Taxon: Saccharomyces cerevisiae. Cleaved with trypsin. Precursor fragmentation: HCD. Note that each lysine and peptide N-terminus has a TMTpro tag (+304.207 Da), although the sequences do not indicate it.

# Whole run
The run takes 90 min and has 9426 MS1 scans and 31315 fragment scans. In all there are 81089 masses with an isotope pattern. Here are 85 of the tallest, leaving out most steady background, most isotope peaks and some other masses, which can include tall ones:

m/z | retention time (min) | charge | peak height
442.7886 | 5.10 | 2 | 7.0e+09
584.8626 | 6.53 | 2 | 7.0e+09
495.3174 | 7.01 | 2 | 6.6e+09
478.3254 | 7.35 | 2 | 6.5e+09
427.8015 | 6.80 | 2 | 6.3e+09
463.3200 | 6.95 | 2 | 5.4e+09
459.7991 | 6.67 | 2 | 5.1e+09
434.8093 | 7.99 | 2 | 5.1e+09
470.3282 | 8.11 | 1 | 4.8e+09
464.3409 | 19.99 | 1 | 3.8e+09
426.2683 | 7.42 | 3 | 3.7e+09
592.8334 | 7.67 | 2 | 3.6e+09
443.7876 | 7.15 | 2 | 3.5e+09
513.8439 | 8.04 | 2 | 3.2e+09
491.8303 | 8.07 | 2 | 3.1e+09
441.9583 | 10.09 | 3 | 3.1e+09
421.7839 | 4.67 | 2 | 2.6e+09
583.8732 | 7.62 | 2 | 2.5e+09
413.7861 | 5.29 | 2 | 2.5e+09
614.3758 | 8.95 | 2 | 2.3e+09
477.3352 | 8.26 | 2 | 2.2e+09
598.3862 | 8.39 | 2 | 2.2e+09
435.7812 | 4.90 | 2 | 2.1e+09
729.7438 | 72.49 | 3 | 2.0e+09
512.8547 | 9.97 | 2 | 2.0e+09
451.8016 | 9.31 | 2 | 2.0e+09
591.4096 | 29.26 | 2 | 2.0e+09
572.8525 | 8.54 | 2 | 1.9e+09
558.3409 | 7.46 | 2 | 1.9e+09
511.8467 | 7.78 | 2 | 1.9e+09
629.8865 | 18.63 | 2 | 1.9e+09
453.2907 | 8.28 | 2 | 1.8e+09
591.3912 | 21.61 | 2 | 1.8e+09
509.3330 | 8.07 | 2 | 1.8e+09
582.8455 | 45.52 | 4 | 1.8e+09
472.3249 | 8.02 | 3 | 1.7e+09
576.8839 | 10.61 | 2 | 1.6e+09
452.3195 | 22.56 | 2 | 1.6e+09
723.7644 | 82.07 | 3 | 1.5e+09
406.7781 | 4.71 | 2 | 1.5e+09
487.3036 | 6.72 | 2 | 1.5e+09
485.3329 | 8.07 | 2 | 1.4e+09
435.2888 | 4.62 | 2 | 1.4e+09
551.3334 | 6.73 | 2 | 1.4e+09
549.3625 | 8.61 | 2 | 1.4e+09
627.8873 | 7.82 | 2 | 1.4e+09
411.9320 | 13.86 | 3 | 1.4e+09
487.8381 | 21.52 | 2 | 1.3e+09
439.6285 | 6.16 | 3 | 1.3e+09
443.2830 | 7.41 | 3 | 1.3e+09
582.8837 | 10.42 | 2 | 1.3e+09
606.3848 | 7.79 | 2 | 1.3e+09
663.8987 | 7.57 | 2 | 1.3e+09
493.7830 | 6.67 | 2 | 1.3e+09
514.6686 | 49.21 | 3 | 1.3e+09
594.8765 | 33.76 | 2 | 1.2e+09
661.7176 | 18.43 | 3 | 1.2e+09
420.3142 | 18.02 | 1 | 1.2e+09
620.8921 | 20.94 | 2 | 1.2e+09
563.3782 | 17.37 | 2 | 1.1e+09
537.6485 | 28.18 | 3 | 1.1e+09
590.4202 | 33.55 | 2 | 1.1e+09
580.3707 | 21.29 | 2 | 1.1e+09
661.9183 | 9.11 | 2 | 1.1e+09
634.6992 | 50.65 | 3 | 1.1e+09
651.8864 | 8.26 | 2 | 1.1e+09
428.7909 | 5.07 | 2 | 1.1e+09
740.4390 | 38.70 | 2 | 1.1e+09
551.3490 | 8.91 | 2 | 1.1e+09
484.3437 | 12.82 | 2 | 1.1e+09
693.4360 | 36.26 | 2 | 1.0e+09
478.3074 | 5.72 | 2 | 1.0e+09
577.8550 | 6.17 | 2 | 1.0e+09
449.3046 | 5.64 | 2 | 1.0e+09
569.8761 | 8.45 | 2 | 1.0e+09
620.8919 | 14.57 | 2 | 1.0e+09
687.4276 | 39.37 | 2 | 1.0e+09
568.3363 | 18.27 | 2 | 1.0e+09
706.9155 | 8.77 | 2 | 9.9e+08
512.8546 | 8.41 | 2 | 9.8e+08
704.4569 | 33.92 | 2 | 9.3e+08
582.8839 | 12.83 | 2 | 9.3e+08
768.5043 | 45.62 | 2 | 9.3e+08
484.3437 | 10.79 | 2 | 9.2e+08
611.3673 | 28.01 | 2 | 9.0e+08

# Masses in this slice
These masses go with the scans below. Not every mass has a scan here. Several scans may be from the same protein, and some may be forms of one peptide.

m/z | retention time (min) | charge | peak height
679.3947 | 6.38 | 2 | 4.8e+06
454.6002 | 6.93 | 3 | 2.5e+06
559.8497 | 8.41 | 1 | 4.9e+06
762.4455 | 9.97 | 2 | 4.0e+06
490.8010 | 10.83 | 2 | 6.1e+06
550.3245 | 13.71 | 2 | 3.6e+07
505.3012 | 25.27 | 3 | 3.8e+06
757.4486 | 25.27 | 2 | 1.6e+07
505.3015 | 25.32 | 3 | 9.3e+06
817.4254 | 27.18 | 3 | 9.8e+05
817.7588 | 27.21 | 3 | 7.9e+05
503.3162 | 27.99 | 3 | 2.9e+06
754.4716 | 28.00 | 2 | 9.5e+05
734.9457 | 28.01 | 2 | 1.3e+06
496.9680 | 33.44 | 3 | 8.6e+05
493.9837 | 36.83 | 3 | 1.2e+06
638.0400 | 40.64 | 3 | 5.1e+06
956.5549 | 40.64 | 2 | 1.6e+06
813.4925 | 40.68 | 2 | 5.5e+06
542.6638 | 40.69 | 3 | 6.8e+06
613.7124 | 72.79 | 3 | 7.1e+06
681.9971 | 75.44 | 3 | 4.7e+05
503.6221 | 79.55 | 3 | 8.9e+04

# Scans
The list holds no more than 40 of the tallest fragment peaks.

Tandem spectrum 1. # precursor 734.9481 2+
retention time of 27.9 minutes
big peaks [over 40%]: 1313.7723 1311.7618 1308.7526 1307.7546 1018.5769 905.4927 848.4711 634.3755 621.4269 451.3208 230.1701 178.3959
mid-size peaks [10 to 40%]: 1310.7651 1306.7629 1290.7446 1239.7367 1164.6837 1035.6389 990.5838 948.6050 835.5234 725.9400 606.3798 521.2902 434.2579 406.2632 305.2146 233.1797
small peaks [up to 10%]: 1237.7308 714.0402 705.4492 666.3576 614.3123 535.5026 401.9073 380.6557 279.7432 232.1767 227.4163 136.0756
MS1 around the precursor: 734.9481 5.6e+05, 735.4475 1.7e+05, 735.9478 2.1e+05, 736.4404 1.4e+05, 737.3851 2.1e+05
Top candidate: ESLVDGIK
Assignment confidence: 0.99
Next best: n/a
Peak assignments:
whole tag	305.2146
a1	406.2632
b1	434.2579
y1	451.3208
b2	521.2902
a3	606.3798
y3	621.4269
b3	634.3755
parent-H2O²⁺	725.9400
y5	835.5234
b5	848.4711
b6	905.4927
y6	948.6050
a7	990.5838
b7	1018.5769
y7	1035.6389

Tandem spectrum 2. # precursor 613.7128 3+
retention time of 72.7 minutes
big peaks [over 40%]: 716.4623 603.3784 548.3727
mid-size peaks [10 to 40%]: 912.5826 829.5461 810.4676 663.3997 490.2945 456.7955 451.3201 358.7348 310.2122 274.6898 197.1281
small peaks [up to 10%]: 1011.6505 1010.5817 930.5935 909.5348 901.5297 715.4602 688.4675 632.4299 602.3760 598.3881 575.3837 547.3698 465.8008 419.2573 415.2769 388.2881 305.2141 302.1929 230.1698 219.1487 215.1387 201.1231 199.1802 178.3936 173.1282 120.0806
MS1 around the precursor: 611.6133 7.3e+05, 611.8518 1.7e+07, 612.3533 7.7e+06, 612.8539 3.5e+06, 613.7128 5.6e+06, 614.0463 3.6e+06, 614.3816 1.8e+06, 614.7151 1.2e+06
Top candidate: NALLITVFDPK
Assignment confidence: 0.99
Next best: n/a
Peak assignments:
imm F	120.0806
internal-TV-CO	173.1282
internal-IT-H2O	197.1281
internal-TV	201.1231
internal-IT	215.1387
y2²⁺	274.6898
whole tag	305.2141
b1	419.2573
y1	451.3201
b2	490.2945
y2	548.3727
a3	575.3837
b3	603.3784
y3	663.3997
a4	688.4675
b4	716.4623
y4	810.4676
b5	829.5461
y5	909.5348
b6-H2O	912.5826
b6	930.5935
y6	1010.5817
b7-H2O	1011.6505

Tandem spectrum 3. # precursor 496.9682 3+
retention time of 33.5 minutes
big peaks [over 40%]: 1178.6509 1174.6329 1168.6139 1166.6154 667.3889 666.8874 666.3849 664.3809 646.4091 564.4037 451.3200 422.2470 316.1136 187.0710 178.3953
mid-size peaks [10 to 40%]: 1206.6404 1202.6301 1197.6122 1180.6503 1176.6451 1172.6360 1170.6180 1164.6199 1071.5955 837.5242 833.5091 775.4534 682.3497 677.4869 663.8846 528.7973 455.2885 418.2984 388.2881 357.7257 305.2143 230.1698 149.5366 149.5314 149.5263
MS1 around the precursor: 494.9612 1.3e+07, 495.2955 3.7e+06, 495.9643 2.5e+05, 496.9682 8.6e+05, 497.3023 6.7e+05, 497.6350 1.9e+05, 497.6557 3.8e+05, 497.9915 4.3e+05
Top candidate: no reliable match

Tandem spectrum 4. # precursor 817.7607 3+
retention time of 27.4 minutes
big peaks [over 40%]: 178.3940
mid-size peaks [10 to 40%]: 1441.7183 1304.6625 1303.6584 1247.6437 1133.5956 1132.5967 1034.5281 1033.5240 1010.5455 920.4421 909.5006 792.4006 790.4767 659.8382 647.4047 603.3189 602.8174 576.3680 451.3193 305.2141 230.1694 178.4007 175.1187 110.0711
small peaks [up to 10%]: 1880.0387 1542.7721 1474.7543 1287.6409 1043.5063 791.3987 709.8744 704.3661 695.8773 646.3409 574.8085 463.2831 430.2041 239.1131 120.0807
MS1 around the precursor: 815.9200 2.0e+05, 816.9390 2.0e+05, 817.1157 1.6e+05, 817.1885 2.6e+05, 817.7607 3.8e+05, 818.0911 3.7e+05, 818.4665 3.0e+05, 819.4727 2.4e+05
Top candidate: GTIAFDTHGNVIESTGVGSQR as its M+1 isotope
Assignment confidence: 0.99
Next best: n/a
Peak assignments:
imm H	110.0711
imm F	120.0807
y1	175.1187
internal-TH	239.1131
whole tag	305.2141
y4-NH3	430.2041
b2	463.2831
b3	576.3680
b9²⁺	602.8174
y6	603.3189
b4	647.4047
b10²⁺	659.8382
y7	704.3661
y8	791.3987
y8 M+1	792.4006
b6	909.5006
y9	920.4421
b7	1010.5455
y10	1033.5240
y10 M+1	1034.5281
y11	1132.5967
y11 M+1	1133.5956
y13	1303.6584
y13 M+1	1304.6625

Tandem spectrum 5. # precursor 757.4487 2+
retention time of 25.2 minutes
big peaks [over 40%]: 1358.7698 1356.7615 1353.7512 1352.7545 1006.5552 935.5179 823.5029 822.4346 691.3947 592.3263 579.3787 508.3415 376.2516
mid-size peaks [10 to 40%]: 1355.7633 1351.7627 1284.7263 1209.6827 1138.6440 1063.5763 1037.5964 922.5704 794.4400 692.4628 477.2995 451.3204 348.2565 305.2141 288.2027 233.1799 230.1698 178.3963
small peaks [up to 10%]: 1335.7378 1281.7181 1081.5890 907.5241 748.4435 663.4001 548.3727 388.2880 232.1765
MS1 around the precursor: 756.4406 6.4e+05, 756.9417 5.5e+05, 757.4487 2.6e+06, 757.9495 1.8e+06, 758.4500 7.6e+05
Top candidate: ATDVMLAGK
Assignment confidence: 0.99
Next best: n/a
Peak assignments:
whole tag	305.2141
a1	348.2565
b1	376.2516
y1	451.3204
b2	477.2995
y2	508.3415
y3	579.3787
b3	592.3263
a4	663.4001
b4	691.3947
y4	692.4628
parent-H2O²⁺	748.4435
a5	794.4400
b5	822.4346
y5	823.5029
a6	907.5241
y6	922.5704
b6	935.5179
b7	1006.5552
y7	1037.5964
b8	1063.5763
y8	1138.6440

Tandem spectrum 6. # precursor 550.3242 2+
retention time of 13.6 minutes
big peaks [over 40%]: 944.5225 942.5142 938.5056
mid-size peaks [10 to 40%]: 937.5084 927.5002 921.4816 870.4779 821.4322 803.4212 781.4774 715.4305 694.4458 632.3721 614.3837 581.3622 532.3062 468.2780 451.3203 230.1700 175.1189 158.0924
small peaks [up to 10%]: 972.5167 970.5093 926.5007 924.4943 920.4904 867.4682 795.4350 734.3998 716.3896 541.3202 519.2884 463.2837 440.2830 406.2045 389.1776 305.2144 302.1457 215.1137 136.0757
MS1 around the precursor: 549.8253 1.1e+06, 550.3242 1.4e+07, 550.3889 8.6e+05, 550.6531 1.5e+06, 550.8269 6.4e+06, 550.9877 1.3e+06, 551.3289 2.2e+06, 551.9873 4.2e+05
Top candidate: YLLSSGR
Assignment confidence: 0.99
Next best: n/a
Peak assignments:
imm Y	136.0757
y1-NH3	158.0924
y1	175.1189
y2-NH3	215.1137
y3-NH3	302.1457
whole tag	305.2144
y4-NH3	389.1776
y4	406.2045
a1	440.2830
b1	468.2780
y5	519.2884
parent-H2O²⁺	541.3202
b2	581.3622
y6	632.3721
b3	694.4458
b4	781.4774

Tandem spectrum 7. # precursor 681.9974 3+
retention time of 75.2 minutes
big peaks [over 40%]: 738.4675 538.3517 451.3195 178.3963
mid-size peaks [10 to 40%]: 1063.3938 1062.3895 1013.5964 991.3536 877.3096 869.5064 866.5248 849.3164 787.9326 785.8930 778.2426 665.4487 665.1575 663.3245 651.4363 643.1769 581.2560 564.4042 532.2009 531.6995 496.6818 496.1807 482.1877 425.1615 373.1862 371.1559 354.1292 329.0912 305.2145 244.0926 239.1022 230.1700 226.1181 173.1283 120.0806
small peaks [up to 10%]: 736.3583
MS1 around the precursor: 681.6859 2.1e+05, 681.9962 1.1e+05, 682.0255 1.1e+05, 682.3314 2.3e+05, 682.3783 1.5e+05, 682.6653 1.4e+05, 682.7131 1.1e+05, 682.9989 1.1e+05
Top candidate: unassigned

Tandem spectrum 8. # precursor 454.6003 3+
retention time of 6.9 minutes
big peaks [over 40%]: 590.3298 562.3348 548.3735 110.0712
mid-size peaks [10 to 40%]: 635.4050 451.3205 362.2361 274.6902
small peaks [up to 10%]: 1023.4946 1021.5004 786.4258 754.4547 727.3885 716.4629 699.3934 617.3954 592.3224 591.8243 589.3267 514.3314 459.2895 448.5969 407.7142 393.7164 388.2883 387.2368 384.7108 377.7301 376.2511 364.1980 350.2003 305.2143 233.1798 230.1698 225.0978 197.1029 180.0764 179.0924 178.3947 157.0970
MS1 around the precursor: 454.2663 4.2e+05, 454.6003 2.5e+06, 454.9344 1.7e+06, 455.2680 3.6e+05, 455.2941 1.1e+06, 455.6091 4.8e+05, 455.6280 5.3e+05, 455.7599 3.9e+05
Top candidate: GPMHSPK
Assignment confidence: 0.99
Next best: n/a
Peak assignments:
imm H	110.0712
internal-HS-CO	197.1029
internal-HS	225.0978
y2²⁺	274.6902
whole tag	305.2143
b1	362.2361
b4²⁺	364.1980
y4-H2O²⁺	377.7301
b5²⁺	407.7142
parent-H2O³⁺	448.5969
y1	451.3205
b2	459.2895
y2	548.3735
a3	562.3348
b3	590.3298
y3-H2O	617.3954
y3	635.4050
a4	699.3934
b4	727.3885
y4-H2O	754.4547

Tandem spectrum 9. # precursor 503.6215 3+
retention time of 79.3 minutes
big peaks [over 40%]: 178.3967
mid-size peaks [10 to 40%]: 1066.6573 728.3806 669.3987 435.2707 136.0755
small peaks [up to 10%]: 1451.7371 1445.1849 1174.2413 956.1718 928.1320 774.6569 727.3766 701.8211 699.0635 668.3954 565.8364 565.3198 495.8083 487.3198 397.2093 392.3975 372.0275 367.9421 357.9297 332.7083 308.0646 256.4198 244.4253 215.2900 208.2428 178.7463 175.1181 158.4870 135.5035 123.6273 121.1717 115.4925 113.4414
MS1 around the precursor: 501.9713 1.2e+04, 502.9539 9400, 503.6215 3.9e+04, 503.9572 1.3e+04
Top candidate: no peptide assigned

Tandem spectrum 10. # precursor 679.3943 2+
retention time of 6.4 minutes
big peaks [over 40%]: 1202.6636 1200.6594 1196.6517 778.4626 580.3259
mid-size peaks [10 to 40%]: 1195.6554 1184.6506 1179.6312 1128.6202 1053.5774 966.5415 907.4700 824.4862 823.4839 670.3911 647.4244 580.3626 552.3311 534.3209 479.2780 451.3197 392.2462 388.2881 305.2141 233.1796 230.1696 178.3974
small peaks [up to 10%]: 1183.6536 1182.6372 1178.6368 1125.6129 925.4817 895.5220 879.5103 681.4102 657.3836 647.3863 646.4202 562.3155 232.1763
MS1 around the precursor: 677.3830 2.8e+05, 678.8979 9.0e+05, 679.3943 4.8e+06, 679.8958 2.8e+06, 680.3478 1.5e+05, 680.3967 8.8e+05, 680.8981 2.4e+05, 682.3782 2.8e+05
Top candidate: SSTPTEK
Assignment confidence: 0.99
Next best: n/a
Peak assignments:
whole tag	305.2141
b1	392.2462
y1	451.3197
b2	479.2780
a3	552.3311
b3-H2O	562.3155
b3	580.3259
y2	580.3626
parent-H2O²⁺	670.3911
y3	681.4102
y4	778.4626
y5	879.5103
b6	907.4700
y6	966.5415

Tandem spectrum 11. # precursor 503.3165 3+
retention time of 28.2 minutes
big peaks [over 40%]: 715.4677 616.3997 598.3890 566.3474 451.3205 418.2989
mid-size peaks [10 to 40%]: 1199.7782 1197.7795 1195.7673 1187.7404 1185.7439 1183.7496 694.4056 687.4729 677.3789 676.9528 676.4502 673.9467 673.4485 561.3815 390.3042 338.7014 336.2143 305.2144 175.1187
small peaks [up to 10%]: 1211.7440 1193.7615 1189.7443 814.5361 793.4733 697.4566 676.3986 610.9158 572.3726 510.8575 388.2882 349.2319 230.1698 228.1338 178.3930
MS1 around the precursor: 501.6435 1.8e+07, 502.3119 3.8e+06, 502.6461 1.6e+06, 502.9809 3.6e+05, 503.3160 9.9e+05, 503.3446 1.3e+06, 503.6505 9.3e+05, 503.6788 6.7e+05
Top candidate: IPTVVQDK
Assignment confidence: 0.99
Next best: n/a
Peak assignments:
internal-VQ	228.1338
whole tag	305.2144
y3-H2O²⁺	338.7014
a1	390.3042
b1	418.2989
y1	451.3205
y2	566.3474
b3-H2O	598.3890
b3	616.3997
y3-H2O	676.3986
y3-NH3	677.3789
a4	687.4729
y3	694.4056
b4-H2O	697.4566
b4	715.4677
y4	793.4733
b5	814.5361

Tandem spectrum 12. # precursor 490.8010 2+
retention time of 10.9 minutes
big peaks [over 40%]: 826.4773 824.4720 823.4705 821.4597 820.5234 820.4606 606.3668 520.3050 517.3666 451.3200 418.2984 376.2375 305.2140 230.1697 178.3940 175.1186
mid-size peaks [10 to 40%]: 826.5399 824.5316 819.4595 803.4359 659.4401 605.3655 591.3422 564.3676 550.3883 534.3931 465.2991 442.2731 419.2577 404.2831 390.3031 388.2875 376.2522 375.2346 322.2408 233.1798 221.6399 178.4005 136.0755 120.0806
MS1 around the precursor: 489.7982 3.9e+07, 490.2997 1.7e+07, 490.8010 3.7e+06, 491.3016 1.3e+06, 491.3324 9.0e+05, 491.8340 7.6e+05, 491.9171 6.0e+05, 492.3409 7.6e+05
Top candidate: none found

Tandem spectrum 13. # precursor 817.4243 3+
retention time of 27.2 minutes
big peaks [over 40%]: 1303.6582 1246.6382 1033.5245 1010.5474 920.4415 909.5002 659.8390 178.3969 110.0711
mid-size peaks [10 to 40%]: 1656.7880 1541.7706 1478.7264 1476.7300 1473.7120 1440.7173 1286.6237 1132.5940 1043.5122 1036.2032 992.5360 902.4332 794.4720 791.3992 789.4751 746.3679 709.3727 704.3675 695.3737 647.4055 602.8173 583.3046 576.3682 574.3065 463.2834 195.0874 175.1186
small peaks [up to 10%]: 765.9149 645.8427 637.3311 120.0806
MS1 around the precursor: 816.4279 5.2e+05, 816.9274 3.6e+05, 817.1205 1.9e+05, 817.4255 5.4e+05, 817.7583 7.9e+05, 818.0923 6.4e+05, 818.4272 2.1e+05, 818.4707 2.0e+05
Top candidate: GTIAFDTHGNVIESTGVGSQR
Assignment confidence: 0.99
Next best: n/a
Peak assignments:
imm H	110.0711
imm F	120.0806
y1	175.1186
internal-HG	195.0874
b2	463.2834
b8²⁺	574.3065
b3	576.3682
b9²⁺	602.8173
b4	647.4055
b10²⁺	659.8390
y7	704.3675
b11²⁺	709.3727
b12²⁺	765.9149
y8	791.3992
b5	794.4720
y17²⁺	902.4332
b6	909.5002
y9	920.4415
b7-H2O	992.5360
b7	1010.5474
y10	1033.5245
y11	1132.5940
y12	1246.6382
y13-NH3	1286.6237
y13	1303.6582
y14	1440.7173
y15	1541.7706
y16	1656.7880

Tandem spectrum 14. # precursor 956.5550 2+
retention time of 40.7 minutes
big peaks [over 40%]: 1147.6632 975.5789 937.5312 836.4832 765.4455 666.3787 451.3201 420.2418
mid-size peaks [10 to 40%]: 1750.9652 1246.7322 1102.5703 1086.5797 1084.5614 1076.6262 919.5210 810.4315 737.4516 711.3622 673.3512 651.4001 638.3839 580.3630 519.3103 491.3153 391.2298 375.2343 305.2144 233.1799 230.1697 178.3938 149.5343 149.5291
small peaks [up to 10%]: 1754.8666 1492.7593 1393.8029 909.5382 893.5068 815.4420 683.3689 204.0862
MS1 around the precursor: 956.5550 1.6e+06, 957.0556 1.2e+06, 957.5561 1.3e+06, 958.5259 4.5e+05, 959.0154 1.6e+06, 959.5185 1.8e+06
Top candidate: DVFVATPINAEK
Assignment confidence: 0.99
Next best: n/a
Peak assignments:
whole tag	305.2144
b1	420.2418
y1	451.3201
a2	491.3153
b2	519.3103
y2	580.3630
a3	638.3839
y3	651.4001
b3	666.3787
a4	737.4516
b4	765.4455
b5	836.4832
a6	909.5382
b6-H2O	919.5210
b6	937.5312
y6	975.5789
y7	1076.6262
b8	1147.6632
y9	1246.7322
y10	1393.8029

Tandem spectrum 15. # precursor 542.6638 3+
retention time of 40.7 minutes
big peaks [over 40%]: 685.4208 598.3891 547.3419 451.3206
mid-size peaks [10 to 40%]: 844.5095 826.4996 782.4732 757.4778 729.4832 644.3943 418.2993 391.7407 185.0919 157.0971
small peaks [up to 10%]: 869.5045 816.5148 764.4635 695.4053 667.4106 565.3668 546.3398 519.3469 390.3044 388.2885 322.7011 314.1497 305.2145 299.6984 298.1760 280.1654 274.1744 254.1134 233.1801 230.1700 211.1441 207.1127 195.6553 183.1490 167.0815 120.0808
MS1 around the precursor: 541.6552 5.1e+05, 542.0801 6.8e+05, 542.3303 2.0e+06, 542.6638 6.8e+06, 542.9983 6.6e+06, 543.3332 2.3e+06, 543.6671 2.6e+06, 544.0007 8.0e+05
Top candidate: IEPLSPSFK
Assignment confidence: 0.99
Next best: n/a
Peak assignments:
imm F	120.0808
internal-SP-CO	157.0971
internal-SP-H2O	167.0815
internal-PL-CO	183.1490
internal-SP	185.0919
internal-PL	211.1441
internal-PLS-H2O	280.1654
internal-PLS	298.1760
y2²⁺	299.6984
whole tag	305.2145
a1	390.3044
y4²⁺	391.7407
b1	418.2993
y1	451.3206
a2	519.3469
b2	547.3419
y2	598.3891
b3	644.3943
y3-H2O	667.4106
y3	685.4208
a4	729.4832
b4	757.4778
y4-H2O	764.4635
y4	782.4732
a5	816.5148
b5-H2O	826.4996
b5	844.5095
y5	869.5045

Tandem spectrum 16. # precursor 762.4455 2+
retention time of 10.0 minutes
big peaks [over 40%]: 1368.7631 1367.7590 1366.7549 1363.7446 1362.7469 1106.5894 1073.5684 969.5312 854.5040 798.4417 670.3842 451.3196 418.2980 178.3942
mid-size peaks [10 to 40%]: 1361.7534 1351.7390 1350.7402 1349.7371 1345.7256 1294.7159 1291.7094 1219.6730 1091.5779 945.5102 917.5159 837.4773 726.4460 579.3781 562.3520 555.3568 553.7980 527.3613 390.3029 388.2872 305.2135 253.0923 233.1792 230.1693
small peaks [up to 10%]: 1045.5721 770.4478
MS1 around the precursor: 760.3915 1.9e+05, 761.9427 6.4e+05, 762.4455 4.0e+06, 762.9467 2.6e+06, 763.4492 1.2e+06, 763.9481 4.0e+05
Top candidate: LHDQFQK
Assignment confidence: 0.99
Next best: n/a
Peak assignments:
internal-HD	253.0923
whole tag	305.2135
a1	390.3029
b1	418.2980
y1	451.3196
a2	527.3613
y6²⁺	553.7980
b2	555.3568
y2-NH3	562.3520
y2	579.3781
b3	670.3842
y3	726.4460
a4	770.4478
b4	798.4417
y4-NH3	837.4773
y4	854.5040
a5	917.5159
b5	945.5102
y5	969.5312
a6	1045.5721
b6	1073.5684
y6	1106.5894

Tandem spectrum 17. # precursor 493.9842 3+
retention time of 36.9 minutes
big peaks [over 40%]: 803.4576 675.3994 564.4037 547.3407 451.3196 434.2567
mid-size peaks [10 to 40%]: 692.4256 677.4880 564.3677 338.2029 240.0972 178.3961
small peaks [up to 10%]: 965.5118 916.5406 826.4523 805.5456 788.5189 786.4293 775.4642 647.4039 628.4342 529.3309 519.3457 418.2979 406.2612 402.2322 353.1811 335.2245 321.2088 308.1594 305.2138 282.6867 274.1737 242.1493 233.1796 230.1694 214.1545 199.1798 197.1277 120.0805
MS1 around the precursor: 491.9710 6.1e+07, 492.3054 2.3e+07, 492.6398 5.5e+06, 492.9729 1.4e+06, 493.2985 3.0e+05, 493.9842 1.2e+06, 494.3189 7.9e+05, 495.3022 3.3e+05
Top candidate: ELQQLIK
Assignment confidence: 0.99
Next best: n/a
Peak assignments:
internal-LQ-CO	214.1545
internal-LQ	242.1493
whole tag	305.2138
a1	406.2612
b1	434.2567
y1	451.3196
a2	519.3457
b2-H2O	529.3309
b2	547.3407
y2	564.4037
a3	647.4039
b3	675.3994
y3	677.4880
a4	775.4642
b4-NH3	786.4293
y4-NH3	788.5189
b4	803.4576
y4	805.5456
b5	916.5406

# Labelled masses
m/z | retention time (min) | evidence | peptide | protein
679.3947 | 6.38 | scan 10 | SSTPTEK | RRF1
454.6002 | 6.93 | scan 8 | GPMHSPK | CPS1
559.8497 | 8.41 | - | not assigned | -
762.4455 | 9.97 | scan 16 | LHDQFQK | RRF1
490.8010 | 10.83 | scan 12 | not assigned | -
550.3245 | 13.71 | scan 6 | YLLSSGR | SAH1
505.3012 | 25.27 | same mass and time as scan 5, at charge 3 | ATDVMLAGK | SAH1
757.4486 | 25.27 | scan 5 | ATDVMLAGK | SAH1
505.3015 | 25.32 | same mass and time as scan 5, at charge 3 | ATDVMLAGK | SAH1
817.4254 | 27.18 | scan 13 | GTIAFDTHGNVIESTGVGSQR | EGO2
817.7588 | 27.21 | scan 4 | GTIAFDTHGNVIESTGVGSQR as its M+1 isotope | EGO2
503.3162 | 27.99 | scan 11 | IPTVVQDK | CPS1
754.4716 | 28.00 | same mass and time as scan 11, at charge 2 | IPTVVQDK | CPS1
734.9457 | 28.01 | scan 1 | ESLVDGIK | SAH1
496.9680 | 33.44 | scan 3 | not assigned | -
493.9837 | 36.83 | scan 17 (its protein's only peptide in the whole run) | ELQQLIK | UBC7 (rests on one peptide)
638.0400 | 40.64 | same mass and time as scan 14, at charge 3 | DVFVATPINAEK | CPS1
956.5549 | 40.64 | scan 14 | DVFVATPINAEK | CPS1
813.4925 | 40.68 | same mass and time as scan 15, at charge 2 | IEPLSPSFK | CPS1
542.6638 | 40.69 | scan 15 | IEPLSPSFK | CPS1
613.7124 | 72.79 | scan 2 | NALLITVFDPK | RRF1
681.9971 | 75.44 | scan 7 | not assigned | -
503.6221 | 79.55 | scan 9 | not assigned | -

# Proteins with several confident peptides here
- Scans 1, 5 and 6: 3 peptides of Adenosylhomocysteinase (SAH1, P39954). These scans cover residues 200-207, 209-217 and 331-337 of its 449 residues.
- Scans 2, 10 and 16: 3 peptides of Ribosome-recycling factor, mitochondrial (RRF1, P38771). These scans cover residues 34-40, 106-116 and 217-223 of its 230 residues.
- Scans 8, 11, 14 and 15: 4 peptides of Carboxypeptidase S (CPS1, P27614). These scans cover residues 56-62, 66-74, 100-107 and 279-290 of its 576 residues.